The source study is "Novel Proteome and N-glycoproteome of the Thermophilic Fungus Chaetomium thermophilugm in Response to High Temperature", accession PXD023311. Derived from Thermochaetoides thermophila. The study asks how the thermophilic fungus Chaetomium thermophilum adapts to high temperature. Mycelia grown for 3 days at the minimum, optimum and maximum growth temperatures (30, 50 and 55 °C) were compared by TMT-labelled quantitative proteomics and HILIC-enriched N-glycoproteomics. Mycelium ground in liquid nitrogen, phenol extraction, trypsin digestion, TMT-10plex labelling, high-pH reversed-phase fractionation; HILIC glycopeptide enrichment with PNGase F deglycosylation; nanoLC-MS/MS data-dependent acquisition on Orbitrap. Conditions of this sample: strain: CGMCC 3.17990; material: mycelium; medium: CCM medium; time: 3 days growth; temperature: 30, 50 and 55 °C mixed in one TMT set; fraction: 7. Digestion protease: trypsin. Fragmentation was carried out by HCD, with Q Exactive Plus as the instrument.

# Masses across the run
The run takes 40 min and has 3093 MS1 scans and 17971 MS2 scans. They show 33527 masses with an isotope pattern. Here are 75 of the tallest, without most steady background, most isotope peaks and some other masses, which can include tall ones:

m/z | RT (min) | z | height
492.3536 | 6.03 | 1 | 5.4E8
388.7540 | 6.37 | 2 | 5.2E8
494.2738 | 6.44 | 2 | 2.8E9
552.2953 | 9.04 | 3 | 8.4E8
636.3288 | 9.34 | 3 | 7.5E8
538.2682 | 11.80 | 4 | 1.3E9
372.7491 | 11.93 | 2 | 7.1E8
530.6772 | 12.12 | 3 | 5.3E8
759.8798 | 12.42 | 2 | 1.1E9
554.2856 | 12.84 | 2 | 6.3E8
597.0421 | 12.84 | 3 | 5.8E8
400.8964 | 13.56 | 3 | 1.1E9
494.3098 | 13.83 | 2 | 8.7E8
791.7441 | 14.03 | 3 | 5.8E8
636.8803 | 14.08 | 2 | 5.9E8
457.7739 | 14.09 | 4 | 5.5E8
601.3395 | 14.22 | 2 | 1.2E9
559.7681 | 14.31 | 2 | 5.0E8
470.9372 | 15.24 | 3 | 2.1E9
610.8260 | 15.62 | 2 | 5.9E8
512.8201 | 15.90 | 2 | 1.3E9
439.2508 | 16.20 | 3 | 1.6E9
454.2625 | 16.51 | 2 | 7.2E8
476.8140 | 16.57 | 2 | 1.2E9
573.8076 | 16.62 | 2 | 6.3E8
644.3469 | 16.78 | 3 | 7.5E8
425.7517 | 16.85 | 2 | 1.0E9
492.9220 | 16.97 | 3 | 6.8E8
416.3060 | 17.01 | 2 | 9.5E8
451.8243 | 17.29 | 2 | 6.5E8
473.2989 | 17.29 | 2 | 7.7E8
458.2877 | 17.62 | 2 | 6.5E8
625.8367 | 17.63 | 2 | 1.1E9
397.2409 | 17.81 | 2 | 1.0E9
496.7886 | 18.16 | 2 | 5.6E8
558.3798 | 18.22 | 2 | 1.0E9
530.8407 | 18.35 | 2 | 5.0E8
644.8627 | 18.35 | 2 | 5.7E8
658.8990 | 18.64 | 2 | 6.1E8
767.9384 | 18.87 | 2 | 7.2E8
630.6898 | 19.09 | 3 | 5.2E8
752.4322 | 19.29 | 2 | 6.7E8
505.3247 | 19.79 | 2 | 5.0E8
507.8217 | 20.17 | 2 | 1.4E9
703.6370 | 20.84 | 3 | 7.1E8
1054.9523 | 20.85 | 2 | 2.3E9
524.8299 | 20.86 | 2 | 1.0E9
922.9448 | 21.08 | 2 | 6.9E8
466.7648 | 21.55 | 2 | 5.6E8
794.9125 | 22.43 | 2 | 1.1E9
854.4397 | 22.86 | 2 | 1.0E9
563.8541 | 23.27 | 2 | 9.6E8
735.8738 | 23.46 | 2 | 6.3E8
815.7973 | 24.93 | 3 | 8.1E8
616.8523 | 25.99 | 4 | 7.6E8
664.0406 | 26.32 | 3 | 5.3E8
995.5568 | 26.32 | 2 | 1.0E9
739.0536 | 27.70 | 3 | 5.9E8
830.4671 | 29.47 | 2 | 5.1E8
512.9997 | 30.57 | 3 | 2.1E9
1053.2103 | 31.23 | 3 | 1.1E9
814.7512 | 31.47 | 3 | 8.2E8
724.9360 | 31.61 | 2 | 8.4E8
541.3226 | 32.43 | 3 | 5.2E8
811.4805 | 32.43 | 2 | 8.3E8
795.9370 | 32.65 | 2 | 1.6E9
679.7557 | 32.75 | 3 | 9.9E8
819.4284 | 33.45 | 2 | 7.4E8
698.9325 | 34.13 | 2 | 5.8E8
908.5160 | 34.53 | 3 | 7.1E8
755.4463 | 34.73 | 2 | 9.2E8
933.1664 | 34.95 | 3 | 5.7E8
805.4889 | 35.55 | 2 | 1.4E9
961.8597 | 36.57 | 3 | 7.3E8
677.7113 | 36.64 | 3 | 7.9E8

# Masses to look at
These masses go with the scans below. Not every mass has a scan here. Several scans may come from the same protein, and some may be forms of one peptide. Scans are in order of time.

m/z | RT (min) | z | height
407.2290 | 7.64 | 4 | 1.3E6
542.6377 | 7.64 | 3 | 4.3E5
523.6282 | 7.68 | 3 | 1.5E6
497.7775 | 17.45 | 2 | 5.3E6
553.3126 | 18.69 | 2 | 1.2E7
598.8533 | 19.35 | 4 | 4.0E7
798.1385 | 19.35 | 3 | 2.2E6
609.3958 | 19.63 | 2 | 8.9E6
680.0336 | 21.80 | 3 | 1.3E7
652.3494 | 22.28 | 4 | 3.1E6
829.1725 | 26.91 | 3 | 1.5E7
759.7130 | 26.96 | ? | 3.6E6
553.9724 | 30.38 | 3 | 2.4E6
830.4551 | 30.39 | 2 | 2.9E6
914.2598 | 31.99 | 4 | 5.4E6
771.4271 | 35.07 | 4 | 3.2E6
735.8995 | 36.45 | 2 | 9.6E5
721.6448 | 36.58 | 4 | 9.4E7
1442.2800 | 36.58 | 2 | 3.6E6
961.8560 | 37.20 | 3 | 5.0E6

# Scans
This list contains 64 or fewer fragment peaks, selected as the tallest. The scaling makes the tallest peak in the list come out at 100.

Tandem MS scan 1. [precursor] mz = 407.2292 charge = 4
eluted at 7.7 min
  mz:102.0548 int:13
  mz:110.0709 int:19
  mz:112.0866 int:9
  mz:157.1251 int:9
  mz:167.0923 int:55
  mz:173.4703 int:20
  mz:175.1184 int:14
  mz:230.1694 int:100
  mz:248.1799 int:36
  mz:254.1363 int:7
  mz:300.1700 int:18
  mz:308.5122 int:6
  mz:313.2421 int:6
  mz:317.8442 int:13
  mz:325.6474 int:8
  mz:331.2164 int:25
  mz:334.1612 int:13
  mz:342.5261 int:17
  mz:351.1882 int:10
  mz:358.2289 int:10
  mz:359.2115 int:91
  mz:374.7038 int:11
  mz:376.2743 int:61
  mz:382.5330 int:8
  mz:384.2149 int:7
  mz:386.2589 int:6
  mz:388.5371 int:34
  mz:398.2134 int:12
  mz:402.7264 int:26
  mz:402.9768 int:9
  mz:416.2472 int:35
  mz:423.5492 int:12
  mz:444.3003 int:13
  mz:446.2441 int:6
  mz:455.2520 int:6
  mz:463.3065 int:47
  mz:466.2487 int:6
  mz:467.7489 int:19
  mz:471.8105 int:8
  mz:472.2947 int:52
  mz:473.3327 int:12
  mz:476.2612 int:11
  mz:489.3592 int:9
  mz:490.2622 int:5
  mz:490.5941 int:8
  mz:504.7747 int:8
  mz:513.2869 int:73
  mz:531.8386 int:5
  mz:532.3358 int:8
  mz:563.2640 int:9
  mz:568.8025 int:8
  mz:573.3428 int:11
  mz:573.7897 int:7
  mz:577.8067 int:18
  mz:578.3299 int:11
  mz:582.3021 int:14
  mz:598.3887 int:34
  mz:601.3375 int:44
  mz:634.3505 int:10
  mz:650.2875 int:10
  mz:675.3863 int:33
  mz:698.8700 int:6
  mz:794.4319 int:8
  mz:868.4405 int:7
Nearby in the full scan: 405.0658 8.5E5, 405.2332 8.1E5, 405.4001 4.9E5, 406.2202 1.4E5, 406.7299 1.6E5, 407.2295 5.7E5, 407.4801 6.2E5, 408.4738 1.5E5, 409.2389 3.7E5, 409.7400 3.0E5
What it could be: {"[+229.1629]-ELEH[+57.0215]RPDSK[+229.1629]": "90%"}
Peak labels: y1 376.2743, y2 463.3065, y3 578.3299, y4 675.3863, y5(2+) 416.2472, y6(2+) 513.2869, y6(3+) 342.5261, y7(2+) 577.8067, y8(2+) 634.3505, b1 359.2115, b2 472.2947, b3 601.3375, b4(2+) 398.2134, b5(2+) 476.2612, b5(3+) 317.8442, b7(2+) 582.3021, b7(3+) 388.5371, y6-NH3(2+) 504.7747, y7-H2O(2+) 568.8025, b5-NH3(2+) 467.7489, b7-NH3(2+) 573.7897, a1 331.2164, a2 444.3003, a3 573.3428, prec-H2O(4+) 402.7264, prec-NH3(4+) 402.9768, int H[+57.0215]R 351.1882, int H[+57.0215]RPD 563.2640, imm E 102.0548, imm H 110.0709, imm R-NH3 112.0866, tag ion 230.1694

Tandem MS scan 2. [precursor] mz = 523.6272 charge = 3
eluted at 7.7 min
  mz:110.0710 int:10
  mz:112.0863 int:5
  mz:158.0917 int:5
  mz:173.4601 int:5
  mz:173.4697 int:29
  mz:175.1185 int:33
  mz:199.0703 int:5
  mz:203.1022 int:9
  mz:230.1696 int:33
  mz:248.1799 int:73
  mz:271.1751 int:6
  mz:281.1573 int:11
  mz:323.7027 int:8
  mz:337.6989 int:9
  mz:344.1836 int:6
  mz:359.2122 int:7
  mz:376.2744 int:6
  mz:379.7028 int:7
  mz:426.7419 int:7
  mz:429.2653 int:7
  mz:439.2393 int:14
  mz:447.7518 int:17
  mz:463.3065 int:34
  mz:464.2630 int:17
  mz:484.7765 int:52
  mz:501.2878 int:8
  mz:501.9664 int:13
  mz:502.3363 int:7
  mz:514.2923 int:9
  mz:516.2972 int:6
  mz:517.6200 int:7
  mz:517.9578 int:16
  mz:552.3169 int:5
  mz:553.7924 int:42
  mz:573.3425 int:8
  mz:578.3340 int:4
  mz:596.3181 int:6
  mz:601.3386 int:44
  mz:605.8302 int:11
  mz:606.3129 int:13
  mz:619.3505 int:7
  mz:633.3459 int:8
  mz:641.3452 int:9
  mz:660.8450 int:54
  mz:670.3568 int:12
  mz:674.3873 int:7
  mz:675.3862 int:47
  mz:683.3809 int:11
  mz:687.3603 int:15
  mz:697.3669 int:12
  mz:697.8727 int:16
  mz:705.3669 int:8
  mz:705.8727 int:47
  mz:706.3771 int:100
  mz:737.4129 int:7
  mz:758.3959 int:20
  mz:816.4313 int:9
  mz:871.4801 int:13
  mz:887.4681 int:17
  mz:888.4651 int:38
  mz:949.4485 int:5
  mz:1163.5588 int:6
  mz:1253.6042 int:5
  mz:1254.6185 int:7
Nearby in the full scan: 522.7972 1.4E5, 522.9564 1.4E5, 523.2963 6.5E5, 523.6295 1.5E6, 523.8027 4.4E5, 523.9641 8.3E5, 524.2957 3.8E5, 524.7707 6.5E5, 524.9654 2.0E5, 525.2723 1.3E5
Relative to scan 1, the neutral mass is about 57.03 Da lighter. Shared peaks include that scan's b1, b3, y1, y2, y3 and y4. Shifted by that mass, divided by the ion's charge: that scan's b5(2+) to 447.7518, b7(2+) to 553.7924, y6(2+) to 484.7765.
What it could be: {"[+229.1629]-ELEHRPDSK[+229.1629]": "90%"}
Peak labels: y1 376.2744, y2 463.3065, y3 578.3340, y4 675.3862, y6(2+) 484.7765, b1 359.2122, b3 601.3386, b5(2+) 447.7518, b7(2+) 553.7924, y3-NH3(2+) 281.1573, b5-NH3(2+) 439.2393, a3 573.3425, prec-NH3(3+) 517.9578, imm H 110.0710, imm R-NH3 112.0863, tag ion 230.1696

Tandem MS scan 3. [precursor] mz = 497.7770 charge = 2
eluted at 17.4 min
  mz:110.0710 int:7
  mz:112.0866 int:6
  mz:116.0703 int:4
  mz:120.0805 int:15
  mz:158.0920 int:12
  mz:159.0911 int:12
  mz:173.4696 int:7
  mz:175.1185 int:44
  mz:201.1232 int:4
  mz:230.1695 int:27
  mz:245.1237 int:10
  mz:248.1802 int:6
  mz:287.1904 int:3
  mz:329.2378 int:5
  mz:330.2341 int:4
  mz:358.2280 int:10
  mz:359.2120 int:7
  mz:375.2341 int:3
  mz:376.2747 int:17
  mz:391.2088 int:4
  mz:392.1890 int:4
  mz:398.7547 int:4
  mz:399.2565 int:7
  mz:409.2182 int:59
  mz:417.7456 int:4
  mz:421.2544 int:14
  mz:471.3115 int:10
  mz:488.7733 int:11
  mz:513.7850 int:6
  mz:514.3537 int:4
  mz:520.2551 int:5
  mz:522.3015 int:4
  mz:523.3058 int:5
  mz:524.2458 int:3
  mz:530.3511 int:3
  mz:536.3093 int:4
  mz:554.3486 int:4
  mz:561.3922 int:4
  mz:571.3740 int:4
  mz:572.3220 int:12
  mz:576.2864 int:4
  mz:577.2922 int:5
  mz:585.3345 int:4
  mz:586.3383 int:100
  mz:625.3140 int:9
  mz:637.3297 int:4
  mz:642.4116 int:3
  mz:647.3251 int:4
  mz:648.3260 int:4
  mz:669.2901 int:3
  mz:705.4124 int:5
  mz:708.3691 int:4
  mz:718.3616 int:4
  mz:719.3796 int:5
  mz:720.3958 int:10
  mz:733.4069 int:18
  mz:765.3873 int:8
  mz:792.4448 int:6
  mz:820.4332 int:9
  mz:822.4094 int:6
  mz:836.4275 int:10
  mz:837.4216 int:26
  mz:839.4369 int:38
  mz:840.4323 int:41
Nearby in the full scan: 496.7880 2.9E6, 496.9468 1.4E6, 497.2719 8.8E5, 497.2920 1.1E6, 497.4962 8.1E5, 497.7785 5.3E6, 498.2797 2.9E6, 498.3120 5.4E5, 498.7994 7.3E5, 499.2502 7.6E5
What it could be: {"[+229.1629]-GALDFSR": "99%"}
Peak labels: y1 175.1185, y3 409.2182, y4 524.2458, y5 637.3297, y6 708.3691, b1 287.1904, b2 358.2280, b3 471.3115, b4 586.3383, b5 733.4069, b6 820.4332, y1-NH3 158.0920, y2-NH3 245.1237, y3-H2O 391.2088, y3-NH3 392.1890, a2 330.2341, a5 705.4124, a6 792.4448, prec-H2O(2+) 488.7733, imm R-NH3 112.0866, imm F 120.0805, tag ion 230.1695

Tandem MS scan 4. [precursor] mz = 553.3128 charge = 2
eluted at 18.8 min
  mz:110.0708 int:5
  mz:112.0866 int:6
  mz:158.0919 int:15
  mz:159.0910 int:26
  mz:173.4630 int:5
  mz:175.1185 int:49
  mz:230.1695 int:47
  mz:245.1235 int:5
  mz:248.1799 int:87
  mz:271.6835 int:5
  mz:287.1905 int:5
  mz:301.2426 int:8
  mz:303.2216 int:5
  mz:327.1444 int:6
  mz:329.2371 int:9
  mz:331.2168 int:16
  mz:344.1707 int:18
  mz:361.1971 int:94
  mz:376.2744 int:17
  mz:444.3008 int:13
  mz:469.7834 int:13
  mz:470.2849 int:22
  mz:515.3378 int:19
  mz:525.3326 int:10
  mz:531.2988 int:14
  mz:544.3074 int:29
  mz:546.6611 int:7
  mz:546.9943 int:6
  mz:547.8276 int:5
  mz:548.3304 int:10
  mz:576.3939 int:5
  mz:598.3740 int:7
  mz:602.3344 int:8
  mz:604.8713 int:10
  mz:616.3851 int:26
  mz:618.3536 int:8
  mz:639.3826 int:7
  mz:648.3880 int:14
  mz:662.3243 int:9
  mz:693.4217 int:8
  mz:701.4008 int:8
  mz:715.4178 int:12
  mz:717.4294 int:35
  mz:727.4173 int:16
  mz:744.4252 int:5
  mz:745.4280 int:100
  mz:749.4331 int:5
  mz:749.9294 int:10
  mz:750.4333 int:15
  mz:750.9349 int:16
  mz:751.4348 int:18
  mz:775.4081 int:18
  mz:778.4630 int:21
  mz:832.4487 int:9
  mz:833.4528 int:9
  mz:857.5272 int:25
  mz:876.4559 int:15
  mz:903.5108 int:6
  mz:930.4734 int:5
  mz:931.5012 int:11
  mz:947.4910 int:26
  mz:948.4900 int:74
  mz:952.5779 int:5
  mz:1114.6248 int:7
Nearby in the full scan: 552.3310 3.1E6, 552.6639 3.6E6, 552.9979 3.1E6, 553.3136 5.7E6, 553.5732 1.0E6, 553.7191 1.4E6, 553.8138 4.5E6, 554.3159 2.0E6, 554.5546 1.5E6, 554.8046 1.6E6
What it could be: {"[+229.1629]-TIATEWR": "99%"}
Peak labels: y1 175.1185, y2 361.1971, y5 662.3243, y6 775.4081, b1 331.2168, b2 444.3008, b3 515.3378, b4 616.3851, b5 745.4280, b6 931.5012, y1-NH3 158.0919, y2-NH3 344.1707, b4-H2O 598.3740, b5-H2O 727.4173, a1 303.2216, a5 717.4294, a6 903.5108, prec-H2O(2+) 544.3074, imm R-NH3 112.0866, imm W 159.0910, tag ion 230.1695

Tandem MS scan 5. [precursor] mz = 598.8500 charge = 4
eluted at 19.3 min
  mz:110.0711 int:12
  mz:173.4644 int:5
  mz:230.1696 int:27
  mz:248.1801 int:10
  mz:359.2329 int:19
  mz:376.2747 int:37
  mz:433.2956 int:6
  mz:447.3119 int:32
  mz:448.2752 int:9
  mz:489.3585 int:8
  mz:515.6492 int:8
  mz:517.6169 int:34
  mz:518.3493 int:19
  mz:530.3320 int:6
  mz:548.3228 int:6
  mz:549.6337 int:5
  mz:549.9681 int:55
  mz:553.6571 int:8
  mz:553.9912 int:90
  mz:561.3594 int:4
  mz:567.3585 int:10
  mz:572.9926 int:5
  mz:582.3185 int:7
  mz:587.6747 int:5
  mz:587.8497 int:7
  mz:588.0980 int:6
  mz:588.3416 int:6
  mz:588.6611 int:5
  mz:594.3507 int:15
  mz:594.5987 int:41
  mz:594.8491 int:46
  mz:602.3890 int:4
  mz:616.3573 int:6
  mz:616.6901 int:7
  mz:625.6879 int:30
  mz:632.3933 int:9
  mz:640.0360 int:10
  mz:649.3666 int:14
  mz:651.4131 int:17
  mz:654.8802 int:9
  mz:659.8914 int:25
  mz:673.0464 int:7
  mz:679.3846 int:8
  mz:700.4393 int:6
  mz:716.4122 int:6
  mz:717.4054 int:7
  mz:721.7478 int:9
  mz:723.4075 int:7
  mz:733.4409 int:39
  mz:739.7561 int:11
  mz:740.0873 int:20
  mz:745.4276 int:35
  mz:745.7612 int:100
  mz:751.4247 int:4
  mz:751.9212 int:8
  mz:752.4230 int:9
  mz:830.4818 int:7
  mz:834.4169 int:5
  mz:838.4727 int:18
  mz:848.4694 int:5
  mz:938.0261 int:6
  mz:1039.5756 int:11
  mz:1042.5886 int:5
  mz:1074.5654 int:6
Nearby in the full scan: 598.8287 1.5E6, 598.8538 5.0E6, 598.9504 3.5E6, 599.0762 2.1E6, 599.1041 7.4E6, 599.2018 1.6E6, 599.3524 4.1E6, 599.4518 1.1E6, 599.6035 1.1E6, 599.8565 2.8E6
What it could be: {"[+229.1629]-AFIRPFK[+229.1629]PEDTNAAK[+229.1629]": "90%"}
Peak labels: y1 376.2747, y2 447.3119, y3 518.3493, y4 632.3933, y5 733.4409, y6 848.4694, y8 1074.5654, y9(2+) 716.4122, y11(2+) 838.4727, b2 448.2752, b3 561.3594, b4(2+) 359.2329, b9(3+) 515.6492, b10(2+) 830.4818, b10(3+) 553.9912, b11(3+) 587.6747, b12(2+) 938.0261, b12(3+) 625.6879, b13(3+) 649.3666, b14(3+) 673.0464, b4-NH3 700.4393, b7-NH3(2+) 651.4131, prec-H2O(4+) 594.3507, prec-NH3(4+) 594.5987, int PFK[+229.1629] 602.3890, tag ion 230.1696, prec-NH3(4+) M+1 594.8491

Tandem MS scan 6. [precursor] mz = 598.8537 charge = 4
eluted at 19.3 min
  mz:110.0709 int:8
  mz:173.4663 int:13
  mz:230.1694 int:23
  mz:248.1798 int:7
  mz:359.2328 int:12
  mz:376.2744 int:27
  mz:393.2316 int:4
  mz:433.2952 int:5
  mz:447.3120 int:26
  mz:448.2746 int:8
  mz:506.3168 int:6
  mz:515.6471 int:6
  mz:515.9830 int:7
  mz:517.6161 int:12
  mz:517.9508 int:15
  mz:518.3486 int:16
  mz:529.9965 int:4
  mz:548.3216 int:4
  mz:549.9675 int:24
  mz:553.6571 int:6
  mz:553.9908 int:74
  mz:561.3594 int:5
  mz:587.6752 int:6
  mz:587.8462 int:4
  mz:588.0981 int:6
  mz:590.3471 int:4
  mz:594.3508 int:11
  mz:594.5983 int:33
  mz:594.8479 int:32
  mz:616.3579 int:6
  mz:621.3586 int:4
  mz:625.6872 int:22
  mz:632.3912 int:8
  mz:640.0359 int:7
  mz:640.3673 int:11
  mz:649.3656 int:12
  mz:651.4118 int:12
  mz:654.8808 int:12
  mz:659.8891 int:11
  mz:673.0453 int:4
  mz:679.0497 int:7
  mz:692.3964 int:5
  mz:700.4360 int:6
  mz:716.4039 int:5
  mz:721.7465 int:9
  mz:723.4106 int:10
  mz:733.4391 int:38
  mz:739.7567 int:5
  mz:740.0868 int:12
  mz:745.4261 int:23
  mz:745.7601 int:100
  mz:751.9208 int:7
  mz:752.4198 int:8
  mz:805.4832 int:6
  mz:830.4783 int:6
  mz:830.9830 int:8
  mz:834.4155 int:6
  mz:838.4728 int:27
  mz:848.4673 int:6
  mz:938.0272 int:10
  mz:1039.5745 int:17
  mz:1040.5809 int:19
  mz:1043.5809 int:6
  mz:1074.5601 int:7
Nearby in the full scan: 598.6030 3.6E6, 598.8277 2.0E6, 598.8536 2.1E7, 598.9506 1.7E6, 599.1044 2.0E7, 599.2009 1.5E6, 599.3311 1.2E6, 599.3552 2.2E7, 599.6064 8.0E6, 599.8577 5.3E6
The same precursor as scan 5 and at about the same time. The peaks in common include scan 5's y1, y2, y3, y4, y5, y6, y8 and y11(2+).
What it could be: {"[+229.1629]-AFIRPFK[+229.1629]PEDTNAAK[+229.1629]": "99%"}
Peak labels: y1 376.2744, y2 447.3120, y3 518.3486, y4 632.3912, y5 733.4391, y6 848.4673, y8 1074.5601, y11(2+) 838.4728, b2 448.2746, b3 561.3594, b4(2+) 359.2328, b9(3+) 515.6471, b10(2+) 830.4783, b10(3+) 553.9908, b11(3+) 587.6752, b12(2+) 938.0272, b12(3+) 625.6872, b13(3+) 649.3656, b14(3+) 673.0453, b4-NH3 700.4360, b7-NH3(2+) 651.4118, prec-H2O(4+) 594.3508, prec-NH3(4+) 594.5983, tag ion 230.1694, b9(3+) M+1 515.9830, prec-NH3(4+) M+1 594.8479, b10(2+) M+1 830.9830

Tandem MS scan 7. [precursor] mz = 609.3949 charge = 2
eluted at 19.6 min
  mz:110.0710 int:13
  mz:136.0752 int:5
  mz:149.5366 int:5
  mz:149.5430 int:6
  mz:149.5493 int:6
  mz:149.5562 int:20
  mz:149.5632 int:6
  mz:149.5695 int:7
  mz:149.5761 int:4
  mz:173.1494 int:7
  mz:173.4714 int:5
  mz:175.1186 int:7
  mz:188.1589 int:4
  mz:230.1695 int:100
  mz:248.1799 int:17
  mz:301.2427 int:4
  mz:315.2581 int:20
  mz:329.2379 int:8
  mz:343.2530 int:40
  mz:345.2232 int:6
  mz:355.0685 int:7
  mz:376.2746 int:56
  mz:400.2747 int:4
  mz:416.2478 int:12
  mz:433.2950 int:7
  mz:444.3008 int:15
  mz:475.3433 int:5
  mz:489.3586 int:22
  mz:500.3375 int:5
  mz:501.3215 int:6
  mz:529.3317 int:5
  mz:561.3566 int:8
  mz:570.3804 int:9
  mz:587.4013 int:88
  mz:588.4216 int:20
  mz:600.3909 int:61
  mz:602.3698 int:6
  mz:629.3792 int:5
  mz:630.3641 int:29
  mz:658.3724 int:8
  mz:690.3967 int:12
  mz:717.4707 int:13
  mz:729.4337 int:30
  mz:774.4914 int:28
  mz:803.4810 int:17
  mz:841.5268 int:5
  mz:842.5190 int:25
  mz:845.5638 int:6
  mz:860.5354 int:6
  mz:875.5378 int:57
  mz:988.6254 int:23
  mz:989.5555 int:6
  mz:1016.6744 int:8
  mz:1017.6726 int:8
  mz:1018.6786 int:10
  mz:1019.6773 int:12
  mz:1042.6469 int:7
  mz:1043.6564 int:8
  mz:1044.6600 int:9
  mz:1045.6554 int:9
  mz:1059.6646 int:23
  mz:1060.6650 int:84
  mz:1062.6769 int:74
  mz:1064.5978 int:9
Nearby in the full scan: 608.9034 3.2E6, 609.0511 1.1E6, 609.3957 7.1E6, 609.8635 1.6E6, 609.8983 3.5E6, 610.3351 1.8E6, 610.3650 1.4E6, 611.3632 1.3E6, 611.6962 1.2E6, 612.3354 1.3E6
What it could be: {"[+229.1629]-LTGEVIK[+229.1629]": "99%"}
Peak labels: y1 376.2746, y2 489.3586, y3 588.4216, y4 717.4707, y5 774.4914, y6 875.5378, b1 343.2530, b2 444.3008, b3 501.3215, b4 630.3641, b5 729.4337, b6 842.5190, a1 315.2581, a4 602.3698, prec-H2O(2+) 600.3909, tag ion 230.1695

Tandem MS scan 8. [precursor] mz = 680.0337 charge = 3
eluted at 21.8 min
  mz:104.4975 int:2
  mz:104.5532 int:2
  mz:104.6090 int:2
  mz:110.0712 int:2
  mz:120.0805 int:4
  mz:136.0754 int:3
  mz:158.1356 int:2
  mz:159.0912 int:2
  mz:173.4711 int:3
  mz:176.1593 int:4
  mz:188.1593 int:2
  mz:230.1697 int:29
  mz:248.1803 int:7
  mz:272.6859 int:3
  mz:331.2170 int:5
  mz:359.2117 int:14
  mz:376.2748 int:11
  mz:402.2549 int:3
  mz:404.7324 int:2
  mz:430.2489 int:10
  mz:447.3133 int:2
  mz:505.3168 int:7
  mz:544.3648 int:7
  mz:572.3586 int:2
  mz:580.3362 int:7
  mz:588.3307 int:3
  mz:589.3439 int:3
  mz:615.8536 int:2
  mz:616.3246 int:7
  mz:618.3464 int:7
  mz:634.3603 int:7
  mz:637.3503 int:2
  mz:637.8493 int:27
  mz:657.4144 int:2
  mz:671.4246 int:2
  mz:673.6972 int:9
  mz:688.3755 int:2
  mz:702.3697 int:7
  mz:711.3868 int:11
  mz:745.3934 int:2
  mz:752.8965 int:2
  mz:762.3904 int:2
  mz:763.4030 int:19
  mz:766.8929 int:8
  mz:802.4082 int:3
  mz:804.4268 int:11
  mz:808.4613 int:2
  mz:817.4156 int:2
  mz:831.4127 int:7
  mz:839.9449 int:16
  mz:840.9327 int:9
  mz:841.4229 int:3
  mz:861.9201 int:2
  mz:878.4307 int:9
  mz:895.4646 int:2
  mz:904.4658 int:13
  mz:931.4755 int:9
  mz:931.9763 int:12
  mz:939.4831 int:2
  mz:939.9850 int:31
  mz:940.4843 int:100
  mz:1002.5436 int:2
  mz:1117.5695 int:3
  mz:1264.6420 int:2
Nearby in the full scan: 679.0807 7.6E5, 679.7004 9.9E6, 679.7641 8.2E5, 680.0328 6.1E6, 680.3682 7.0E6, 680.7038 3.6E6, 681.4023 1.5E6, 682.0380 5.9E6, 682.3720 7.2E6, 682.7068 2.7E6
What it could be: {"[+229.1629]-EAWWK[+229.1629]DEEEK[+229.1629] with an M+1 precursor": "99%"}
Peak labels: y1 376.2748, y2 505.3168, y3 634.3603, y4 763.4030, y5 878.4307, y6(2+) 618.3464, y7(2+) 711.3868, y8(2+) 804.4268, y9(2+) 839.9449, b1 359.2117, b2 430.2489, b3 616.3246, b4 802.4082, b5(2+) 580.3362, b6(2+) 637.8493, b7(2+) 702.3697, b8(2+) 766.8929, b9(2+) 831.4127, y4-H2O 745.3934, a1 331.2170, a2 402.2549, a3 588.3307, prec-H2O(3+) 673.6972, imm W 159.0912, tag ion 230.1697

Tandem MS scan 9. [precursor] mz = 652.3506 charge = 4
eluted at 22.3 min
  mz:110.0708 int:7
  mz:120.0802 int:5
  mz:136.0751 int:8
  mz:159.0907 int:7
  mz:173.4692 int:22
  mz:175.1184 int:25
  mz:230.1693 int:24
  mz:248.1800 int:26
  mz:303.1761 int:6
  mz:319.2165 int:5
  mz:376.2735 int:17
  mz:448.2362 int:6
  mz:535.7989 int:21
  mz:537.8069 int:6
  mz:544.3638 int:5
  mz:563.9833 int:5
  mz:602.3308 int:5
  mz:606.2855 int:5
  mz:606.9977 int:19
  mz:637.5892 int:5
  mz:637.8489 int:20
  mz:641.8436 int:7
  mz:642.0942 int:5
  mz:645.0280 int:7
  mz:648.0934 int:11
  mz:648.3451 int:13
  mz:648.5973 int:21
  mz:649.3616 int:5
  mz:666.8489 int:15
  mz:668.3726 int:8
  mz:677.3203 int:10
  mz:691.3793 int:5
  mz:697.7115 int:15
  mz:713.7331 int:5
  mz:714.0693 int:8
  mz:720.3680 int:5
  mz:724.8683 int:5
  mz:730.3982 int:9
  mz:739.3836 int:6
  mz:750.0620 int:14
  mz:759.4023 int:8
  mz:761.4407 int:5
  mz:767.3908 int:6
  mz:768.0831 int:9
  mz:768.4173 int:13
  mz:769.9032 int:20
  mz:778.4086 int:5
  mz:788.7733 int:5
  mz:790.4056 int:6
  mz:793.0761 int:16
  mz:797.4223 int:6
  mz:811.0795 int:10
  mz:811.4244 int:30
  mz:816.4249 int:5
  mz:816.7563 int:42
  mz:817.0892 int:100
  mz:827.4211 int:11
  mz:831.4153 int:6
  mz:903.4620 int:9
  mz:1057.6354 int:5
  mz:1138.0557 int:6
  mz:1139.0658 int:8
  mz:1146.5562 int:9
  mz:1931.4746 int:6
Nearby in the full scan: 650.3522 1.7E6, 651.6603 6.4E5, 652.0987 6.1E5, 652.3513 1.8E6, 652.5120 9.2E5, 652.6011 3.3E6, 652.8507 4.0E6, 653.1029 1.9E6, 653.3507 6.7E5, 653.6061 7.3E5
What it could be: {"[+229.1629]-EAWWK[+229.1629]DEEEK[+229.1629]AVNER": "85%"}
Peak labels: y1 175.1184, y7(2+) 537.8069, y8(2+) 602.3308, y9(2+) 666.8489, y14(3+) 750.0620, b6(2+) 637.8489, b9(2+) 831.4153, b12(3+) 730.3982, b13(3+) 768.4173, b14(3+) 811.4244, prec-NH3(4+) 648.0934, imm W 159.0907, tag ion 230.1693, prec-NH3(4+) M+1 648.3451, prec-NH3(4+) M+2 648.5973

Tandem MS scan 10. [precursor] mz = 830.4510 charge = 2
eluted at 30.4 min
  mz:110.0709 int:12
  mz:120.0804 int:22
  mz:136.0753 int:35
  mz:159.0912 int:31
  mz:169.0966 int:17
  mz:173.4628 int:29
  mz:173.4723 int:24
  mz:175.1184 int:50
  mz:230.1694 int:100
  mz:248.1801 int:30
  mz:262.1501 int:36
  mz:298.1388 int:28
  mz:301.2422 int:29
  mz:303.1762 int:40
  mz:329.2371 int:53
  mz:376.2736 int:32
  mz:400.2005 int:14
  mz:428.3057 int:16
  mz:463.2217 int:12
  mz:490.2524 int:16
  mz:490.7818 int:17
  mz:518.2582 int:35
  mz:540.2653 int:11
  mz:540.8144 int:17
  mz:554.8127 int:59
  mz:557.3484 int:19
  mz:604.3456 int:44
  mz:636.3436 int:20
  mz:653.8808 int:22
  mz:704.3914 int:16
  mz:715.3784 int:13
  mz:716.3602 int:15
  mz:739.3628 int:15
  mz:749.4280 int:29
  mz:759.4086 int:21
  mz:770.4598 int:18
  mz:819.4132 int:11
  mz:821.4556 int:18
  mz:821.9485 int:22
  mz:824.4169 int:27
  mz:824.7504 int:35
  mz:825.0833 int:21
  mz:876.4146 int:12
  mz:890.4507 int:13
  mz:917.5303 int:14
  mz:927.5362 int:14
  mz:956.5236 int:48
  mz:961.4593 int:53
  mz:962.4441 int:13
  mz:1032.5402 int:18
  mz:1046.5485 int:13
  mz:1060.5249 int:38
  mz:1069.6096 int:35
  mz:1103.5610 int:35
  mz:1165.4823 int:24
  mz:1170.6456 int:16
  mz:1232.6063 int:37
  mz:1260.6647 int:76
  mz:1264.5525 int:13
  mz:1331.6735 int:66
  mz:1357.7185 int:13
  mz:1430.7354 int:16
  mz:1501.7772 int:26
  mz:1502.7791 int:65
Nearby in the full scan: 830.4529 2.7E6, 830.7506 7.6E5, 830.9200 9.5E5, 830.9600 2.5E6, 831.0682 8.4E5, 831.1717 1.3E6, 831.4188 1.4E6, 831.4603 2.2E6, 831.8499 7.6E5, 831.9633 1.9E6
What it could be: {"[+229.1629]-VVEGGVGEIWMVR": "90%"}
Peak labels: y1 175.1184, y5 704.3914, y7 890.4507, y9 1046.5485, y10 1103.5610, y11 1232.6063, y12 1331.6735, b1 329.2371, b2 428.3057, b3 557.3484, b6 770.4598, b8 956.5236, b9 1069.6096, a1 301.2422, prec-H2O(2+) 821.4556, prec-NH3(2+) 821.9485, imm W 159.0912, tag ion 230.1694

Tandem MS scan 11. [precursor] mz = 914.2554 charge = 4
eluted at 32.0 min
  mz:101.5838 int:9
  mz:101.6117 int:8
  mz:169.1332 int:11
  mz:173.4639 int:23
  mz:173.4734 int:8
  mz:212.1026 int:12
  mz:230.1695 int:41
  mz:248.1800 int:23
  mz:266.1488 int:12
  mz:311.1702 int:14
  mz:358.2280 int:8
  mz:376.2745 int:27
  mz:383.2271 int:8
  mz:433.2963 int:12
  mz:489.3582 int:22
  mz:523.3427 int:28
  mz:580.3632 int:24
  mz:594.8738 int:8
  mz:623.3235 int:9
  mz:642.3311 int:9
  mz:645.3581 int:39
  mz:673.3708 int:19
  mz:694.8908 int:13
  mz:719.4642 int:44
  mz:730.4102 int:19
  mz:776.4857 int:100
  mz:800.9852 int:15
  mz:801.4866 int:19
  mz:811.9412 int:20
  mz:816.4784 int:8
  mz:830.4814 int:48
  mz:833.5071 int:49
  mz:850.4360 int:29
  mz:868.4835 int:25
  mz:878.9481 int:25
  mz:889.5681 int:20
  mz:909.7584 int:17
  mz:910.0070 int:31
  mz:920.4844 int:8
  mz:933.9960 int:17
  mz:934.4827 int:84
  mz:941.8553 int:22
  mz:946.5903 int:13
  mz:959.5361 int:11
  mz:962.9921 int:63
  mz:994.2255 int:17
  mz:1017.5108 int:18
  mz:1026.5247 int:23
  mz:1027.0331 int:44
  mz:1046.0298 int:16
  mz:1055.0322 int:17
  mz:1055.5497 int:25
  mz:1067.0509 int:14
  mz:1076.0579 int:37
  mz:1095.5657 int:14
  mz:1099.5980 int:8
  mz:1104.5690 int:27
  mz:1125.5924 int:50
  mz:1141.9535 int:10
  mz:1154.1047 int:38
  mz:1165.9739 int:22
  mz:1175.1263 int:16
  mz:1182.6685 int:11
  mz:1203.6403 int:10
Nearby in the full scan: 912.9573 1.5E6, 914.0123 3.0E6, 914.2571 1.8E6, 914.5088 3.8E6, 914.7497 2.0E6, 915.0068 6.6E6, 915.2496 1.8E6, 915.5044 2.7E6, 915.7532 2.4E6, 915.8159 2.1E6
What it could be: {"[+229.1629]-QISDSK[+229.1629]GDVAYLMADISNVK[+229.1629]PEDIK[+229.1629] with an M+1 precursor": "75%", "[+229.1629]-QISDSK[+229.1629]GDVAYLMADISN[+0.9840]VK[+229.1629]PEDIK[+229.1629]": "15%"}
A deamidated peptide is hard to tell from a heavier isotope of the unmodified one.
Peak labels for the first candidate: y1 376.2745, y2 489.3582, y5 830.4814, y10(2+) 800.9852, y13(2+) 959.5361, y17(2+) 1182.6685, y21(3+) 994.2255, b1 358.2280, b4 673.3708, b8(2+) 645.3581, b9(2+) 694.8908, b10(2+) 730.4102, b11(2+) 811.9412, b12(2+) 868.4835, b13(2+) 933.9960, b15(2+) 1027.0331, b20(3+) 941.8553, prec-NH3(4+) 909.7584, tag ion 230.1695, y10(2+) M+1 801.4866, prec-NH3(4+) M+1 910.0070

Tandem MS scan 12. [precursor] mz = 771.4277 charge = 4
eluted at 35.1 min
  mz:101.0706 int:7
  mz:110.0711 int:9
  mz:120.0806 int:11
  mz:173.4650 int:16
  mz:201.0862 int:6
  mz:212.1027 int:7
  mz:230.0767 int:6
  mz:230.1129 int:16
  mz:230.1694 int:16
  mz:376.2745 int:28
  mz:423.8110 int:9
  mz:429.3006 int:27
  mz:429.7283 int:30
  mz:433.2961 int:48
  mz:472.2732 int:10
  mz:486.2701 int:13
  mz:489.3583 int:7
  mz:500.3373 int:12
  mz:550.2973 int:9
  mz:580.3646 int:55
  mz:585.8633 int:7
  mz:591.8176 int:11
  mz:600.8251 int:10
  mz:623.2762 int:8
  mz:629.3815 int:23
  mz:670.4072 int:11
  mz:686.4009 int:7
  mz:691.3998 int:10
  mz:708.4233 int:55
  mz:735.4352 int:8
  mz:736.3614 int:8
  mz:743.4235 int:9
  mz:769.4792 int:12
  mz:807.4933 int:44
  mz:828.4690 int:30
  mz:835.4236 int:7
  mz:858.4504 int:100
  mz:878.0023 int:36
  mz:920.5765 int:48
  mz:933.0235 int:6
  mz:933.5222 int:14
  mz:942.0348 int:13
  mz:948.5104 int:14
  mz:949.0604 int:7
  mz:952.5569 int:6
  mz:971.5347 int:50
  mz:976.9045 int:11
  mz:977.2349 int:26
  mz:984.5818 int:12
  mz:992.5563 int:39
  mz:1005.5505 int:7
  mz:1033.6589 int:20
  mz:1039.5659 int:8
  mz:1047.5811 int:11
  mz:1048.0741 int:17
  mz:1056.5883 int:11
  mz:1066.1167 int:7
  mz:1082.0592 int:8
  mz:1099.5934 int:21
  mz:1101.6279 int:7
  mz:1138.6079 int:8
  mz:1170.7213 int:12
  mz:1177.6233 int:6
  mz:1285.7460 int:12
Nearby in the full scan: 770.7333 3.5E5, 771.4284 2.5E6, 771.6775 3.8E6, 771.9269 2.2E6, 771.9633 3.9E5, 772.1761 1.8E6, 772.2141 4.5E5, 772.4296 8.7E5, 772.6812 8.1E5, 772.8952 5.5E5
What it could be: {"AK[+229.1629]AEGGDIQTQVDAALDHLLVQFGK[+229.1629]": "95%"}
Peak labels: y1 376.2745, y2 433.2961, y3 580.3646, y4 708.4233, y5 807.4933, y6 920.5765, y7 1033.6589, y8 1170.7213, y8(2+) 585.8633, y9 1285.7460, y11(2+) 735.4352, y13(2+) 828.4690, y14(2+) 878.0023, y15(2+) 942.0348, y16(2+) 992.5563, y17(2+) 1056.5883, b2 429.3006, b3 500.3373, b4 629.3815, b5 686.4009, b6 743.4235, b7 858.4504, b7(2+) 429.7283, b8 971.5347, b8(2+) 486.2701, b9 1099.5934, b9(2+) 550.2973, b10(2+) 600.8251, b19(2+) 1082.0592, b20(2+) 1138.6079, y4-NH3 691.3998, y15-H2O(2+) 933.0235, y15-NH3(2+) 933.5222, y17-H2O(2+) 1047.5811, y17-NH3(2+) 1048.0741, b10-H2O(2+) 591.8176, int AE 201.0862, int QT-H2O 212.1027, int GGD 230.0767, int QT 230.1129, imm Q 101.0706, imm H 110.0711, imm F 120.0806, tag ion 230.1694

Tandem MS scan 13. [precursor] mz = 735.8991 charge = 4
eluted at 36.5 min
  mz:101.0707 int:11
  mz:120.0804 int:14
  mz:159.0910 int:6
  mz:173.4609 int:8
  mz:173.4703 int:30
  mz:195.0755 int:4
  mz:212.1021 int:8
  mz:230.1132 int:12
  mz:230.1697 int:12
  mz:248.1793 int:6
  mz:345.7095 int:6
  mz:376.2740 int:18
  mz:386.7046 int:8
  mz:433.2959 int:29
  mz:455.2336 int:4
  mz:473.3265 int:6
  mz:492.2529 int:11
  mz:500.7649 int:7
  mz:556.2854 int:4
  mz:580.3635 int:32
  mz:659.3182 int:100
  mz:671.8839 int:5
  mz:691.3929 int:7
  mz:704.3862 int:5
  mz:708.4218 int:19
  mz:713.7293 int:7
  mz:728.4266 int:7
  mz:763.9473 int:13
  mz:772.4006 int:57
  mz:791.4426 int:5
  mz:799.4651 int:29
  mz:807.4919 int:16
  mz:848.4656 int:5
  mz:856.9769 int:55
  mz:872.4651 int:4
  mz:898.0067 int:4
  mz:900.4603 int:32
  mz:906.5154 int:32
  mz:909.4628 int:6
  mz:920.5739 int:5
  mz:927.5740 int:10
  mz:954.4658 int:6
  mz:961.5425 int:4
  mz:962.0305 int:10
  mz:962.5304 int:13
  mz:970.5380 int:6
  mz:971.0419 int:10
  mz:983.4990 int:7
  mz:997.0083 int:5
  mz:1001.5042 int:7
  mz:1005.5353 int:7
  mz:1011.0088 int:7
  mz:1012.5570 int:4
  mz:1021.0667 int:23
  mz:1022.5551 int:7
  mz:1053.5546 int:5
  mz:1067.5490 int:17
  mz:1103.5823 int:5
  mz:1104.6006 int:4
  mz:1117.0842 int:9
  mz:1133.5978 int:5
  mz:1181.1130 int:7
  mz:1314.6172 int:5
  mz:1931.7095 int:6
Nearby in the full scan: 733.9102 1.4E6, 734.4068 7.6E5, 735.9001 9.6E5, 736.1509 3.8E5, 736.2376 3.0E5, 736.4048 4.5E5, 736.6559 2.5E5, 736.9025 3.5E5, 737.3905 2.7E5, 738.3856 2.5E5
Compared with scan 12, this peptide measures about 142.11 Da lighter. The peaks in common include that scan's y1, y2, y3, y4, y5 and y6. Shifted by that mass, divided by the ion's charge: scan 12's b19(2+) to 1011.0088 (b17(2+) here), b20(2+) to 1067.5490 (b18(2+) here).
What it could be: {"[+229.1629]-AEGGDIQTQVDAALDH[+57.0215]LLVQFGK[+229.1629]": "65%", "[+229.1629]-AEGGDIQTQVDAALD[+57.0215]HLLVQFGK[+229.1629]": "10%"}
Localization is not certain.
Peak labels for the first candidate: y1 376.2740, y2 433.2959, y3 580.3635, y4 708.4218, y5 807.4919, y6 920.5739, y9(2+) 671.8839, y10(2+) 728.4266, y11(2+) 763.9473, y12(2+) 799.4651, y13(2+) 856.9769, y14(2+) 906.5154, y15(2+) 970.5380, y16(2+) 1021.0667, b5 659.3182, b6 772.4006, b7 900.4603, b8 1001.5042, b16(2+) 954.4658, b17(2+) 1011.0088, b18(2+) 1067.5490, b19(2+) 1117.0842, b20(2+) 1181.1130, y4-NH3 691.3929, y13-NH3(2+) 848.4656, y14-NH3(2+) 898.0067, y15-H2O(2+) 961.5425, y15-NH3(2+) 962.0305, y16-NH3(2+) 1012.5570, b8-H2O 983.4990, a7 872.4651, int QT-H2O 212.1021, int QT 230.1132, imm Q 101.0707, imm F 120.0804, tag ion 230.1697, y15-NH3(2+) M+1 962.5304, y15(2+) M+1 971.0419

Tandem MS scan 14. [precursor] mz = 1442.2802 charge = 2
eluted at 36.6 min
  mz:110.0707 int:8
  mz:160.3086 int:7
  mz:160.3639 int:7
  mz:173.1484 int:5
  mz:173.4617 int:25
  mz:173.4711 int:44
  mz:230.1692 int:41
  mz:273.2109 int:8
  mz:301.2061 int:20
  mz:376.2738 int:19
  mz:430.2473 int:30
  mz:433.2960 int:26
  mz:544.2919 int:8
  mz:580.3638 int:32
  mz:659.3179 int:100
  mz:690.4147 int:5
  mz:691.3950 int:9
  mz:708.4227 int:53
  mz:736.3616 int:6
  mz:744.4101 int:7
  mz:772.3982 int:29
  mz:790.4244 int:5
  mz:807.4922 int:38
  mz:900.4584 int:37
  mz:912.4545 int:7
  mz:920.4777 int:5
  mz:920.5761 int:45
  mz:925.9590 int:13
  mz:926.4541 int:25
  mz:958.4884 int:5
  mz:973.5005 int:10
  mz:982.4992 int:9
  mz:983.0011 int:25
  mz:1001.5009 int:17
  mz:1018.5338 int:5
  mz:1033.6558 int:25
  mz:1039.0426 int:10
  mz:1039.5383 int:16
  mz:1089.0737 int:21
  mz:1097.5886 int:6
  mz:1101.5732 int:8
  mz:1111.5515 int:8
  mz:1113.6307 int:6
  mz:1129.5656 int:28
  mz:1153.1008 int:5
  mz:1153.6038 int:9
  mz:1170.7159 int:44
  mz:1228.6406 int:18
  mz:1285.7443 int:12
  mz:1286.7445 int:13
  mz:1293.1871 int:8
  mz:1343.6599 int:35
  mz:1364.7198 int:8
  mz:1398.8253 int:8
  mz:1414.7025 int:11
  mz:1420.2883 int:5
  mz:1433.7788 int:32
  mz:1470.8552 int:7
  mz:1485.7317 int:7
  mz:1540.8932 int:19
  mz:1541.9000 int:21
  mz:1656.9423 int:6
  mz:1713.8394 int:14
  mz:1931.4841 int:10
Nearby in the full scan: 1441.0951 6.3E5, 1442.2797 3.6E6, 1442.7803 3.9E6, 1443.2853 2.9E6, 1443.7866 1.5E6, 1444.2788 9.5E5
Compared with scan 12, the neutral mass is about 199.14 Da lighter. Recurring here: that scan's y2, y3, y4, y5, y6, y7, y8 and y9. Moved by the same mass: scan 12's b3 to 301.2061 (b1 here), b4 to 430.2473 (b2 here), b6 to 544.2919 (b4 here), b7 to 659.3179 (b5 here), b8 to 772.3982 (b6 here).
What it could be: {"[+229.1629]-AEGGDIQTQVDAALDHLLVQFGK[+229.1629]": "99%"}
Peak labels: y1 376.2738, y2 433.2960, y3 580.3638, y4 708.4227, y5 807.4922, y6 920.5761, y7 1033.6558, y8 1170.7159, y9 1285.7443, y10 1398.8253, y12 1540.8932, b1 301.2061, b2 430.2473, b4 544.2919, b5 659.3179, b6 772.3982, b7 900.4584, b8 1001.5009, b9 1129.5656, b10 1228.6406, b11 1343.6599, b12 1414.7025, b13 1485.7317, b15 1713.8394, b16(2+) 925.9590, b17(2+) 982.4992, b18(2+) 1039.0426, y4-H2O 690.4147, y4-NH3 691.3950, b9-H2O 1111.5515, b17-H2O(2+) 973.5005, a1 273.2109, a6 744.4101, a9 1101.5732, prec-NH3(2+) 1433.7788, imm H 110.0707, tag ion 230.1692, b16(2+) M+1 926.4541, b18(2+) M+1 1039.5383, y9 M+1 1286.7445, y12 M+1 1541.9000

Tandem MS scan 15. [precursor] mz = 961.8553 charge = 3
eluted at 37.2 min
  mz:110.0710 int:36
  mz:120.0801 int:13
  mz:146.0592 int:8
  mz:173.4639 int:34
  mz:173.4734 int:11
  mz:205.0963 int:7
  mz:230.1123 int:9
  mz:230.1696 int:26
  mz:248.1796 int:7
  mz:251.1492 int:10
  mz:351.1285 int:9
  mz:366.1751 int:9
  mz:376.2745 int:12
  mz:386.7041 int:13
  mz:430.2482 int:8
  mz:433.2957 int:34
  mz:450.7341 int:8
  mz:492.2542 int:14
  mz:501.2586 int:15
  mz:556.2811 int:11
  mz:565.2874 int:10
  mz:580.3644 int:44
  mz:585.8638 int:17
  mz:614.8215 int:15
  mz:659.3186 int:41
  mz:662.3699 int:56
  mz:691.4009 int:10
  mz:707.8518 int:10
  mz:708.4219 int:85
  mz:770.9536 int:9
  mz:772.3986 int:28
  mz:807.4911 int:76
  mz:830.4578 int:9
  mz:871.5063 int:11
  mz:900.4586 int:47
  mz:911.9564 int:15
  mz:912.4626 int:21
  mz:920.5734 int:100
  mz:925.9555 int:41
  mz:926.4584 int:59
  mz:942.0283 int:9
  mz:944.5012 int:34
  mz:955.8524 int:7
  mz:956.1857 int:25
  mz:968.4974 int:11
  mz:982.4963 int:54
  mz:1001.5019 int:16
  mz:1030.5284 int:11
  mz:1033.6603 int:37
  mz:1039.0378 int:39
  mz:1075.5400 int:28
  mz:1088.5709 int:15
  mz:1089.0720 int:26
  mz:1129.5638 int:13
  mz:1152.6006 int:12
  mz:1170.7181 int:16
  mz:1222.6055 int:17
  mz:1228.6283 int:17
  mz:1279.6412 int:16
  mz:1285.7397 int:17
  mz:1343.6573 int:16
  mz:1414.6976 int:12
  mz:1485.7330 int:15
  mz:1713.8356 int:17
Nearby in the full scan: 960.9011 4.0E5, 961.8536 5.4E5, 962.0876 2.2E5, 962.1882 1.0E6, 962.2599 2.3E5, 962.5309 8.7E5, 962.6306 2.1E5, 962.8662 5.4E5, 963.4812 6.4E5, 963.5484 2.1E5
Same neutral mass as scan 14, at another charge. Recurring here: that scan's y2, y3, y4, y5, y6, y7, y8 and y9.
What it could be: {"[+229.1629]-AEGGDIQTQVDAALDHLLVQFGK[+229.1629]": "99%"}
Peak labels: y1 376.2745, y2 433.2957, y3 580.3644, y4 708.4219, y5 807.4911, y6 920.5734, y7 1033.6603, y8 1170.7181, y8(2+) 585.8638, y9 1285.7397, y12(2+) 770.9536, y15(2+) 942.0283, b2 430.2482, b5 659.3186, b6 772.3986, b7 900.4586, b8 1001.5019, b9 1129.5638, b10 1228.6283, b11 1343.6573, b12 1414.6976, b13 1485.7330, b15 1713.8356, b16(2+) 925.9555, b17(2+) 982.4963, b18(2+) 1039.0378, b19(2+) 1088.5709, b20(2+) 1152.6006, y4-NH3 691.4009, b18-NH3(2+) 1030.5284, prec-H2O(3+) 955.8524, prec-NH3(3+) 956.1857, int FG 205.0963, int QT 230.1123, int HL 251.1492, int LDH 366.1751, imm H 110.0710, imm F 120.0801, tag ion 230.1696, b16(2+) M+1 926.4584, b19(2+) M+1 1089.0720

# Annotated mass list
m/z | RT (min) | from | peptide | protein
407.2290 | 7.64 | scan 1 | [+229.1629]-ELEH[+57.0215]RPDSK[+229.1629] | N-acetyltransferase domain-containing protein (G0S9P8)
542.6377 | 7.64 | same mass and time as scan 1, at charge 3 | [+229.1629]-ELEH[+57.0215]RPDSK[+229.1629] | N-acetyltransferase domain-containing protein (G0S9P8)
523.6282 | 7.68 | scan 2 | [+229.1629]-ELEHRPDSK[+229.1629] | N-acetyltransferase domain-containing protein (G0S9P8)
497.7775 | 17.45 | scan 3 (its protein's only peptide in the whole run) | [+229.1629]-GALDFSR | Uncharacterized protein (G0S5W6) (rests on one peptide)
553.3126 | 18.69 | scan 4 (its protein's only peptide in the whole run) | [+229.1629]-TIATEWR | Thioesterase-like protein (G0SH33) (rests on one peptide)
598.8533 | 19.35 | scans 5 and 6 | [+229.1629]-AFIRPFK[+229.1629]PEDTNAAK[+229.1629] | N-acetyltransferase domain-containing protein (G0S9P8)
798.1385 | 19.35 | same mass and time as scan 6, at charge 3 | [+229.1629]-AFIRPFK[+229.1629]PEDTNAAK[+229.1629] | N-acetyltransferase domain-containing protein (G0S9P8)
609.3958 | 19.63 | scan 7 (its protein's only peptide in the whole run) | [+229.1629]-LTGEVIK[+229.1629] | Ribosome assembly protein 1 (G0S6U8) (rests on one peptide)
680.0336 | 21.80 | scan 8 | [+229.1629]-EAWWK[+229.1629]DEEEK[+229.1629] with an M+1 precursor | N-acetyltransferase domain-containing protein (G0S9P8)
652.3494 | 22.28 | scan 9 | [+229.1629]-EAWWK[+229.1629]DEEEK[+229.1629]AVNER | N-acetyltransferase domain-containing protein (G0S9P8)
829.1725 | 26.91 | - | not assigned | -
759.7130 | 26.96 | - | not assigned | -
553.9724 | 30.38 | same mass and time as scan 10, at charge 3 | [+229.1629]-VVEGGVGEIWMVR | N-acetyltransferase domain-containing protein (G0S9P8)
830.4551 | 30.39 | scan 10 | [+229.1629]-VVEGGVGEIWMVR | N-acetyltransferase domain-containing protein (G0S9P8)
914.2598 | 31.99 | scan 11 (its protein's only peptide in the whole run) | [+229.1629]-QISDSK[+229.1629]GDVAYLMADISNVK[+229.1629]PEDIK[+229.1629] with an M+1 precursor (uncertain) | 2-oxoglutarate reductase (G0S7G7) (rests on one peptide)
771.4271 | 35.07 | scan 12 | AK[+229.1629]AEGGDIQTQVDAALDHLLVQFGK[+229.1629] | Transaldolase (G0S1F6)
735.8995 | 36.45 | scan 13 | [+229.1629]-AEGGDIQTQVDAALDH[+57.0215]LLVQFGK[+229.1629] (uncertain) | Transaldolase (G0S1F6), if the peptide is right
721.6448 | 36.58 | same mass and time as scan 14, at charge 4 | [+229.1629]-AEGGDIQTQVDAALDHLLVQFGK[+229.1629] | Transaldolase (G0S1F6)
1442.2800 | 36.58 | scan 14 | [+229.1629]-AEGGDIQTQVDAALDHLLVQFGK[+229.1629] | Transaldolase (G0S1F6)
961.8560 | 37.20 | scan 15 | [+229.1629]-AEGGDIQTQVDAALDHLLVQFGK[+229.1629] | Transaldolase (G0S1F6)

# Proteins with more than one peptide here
- Scans 1, 2, 5, 6, 8, 9 and 10: 5 peptides of N-acetyltransferase domain-containing protein (CTHT_0046660, G0S9P8, Chaetomium thermophilum). These scans cover residues 2-16, 109-123, 146-154 and 230-242 of its 244 residues.
- Scans 12, 14 and 15: 2 peptides of Transaldolase (CTHT_0013420, G0S1F6, Chaetomium thermophilum). These scans cover residues 60-84 of its 321 residues. Scan 13 may belong here too.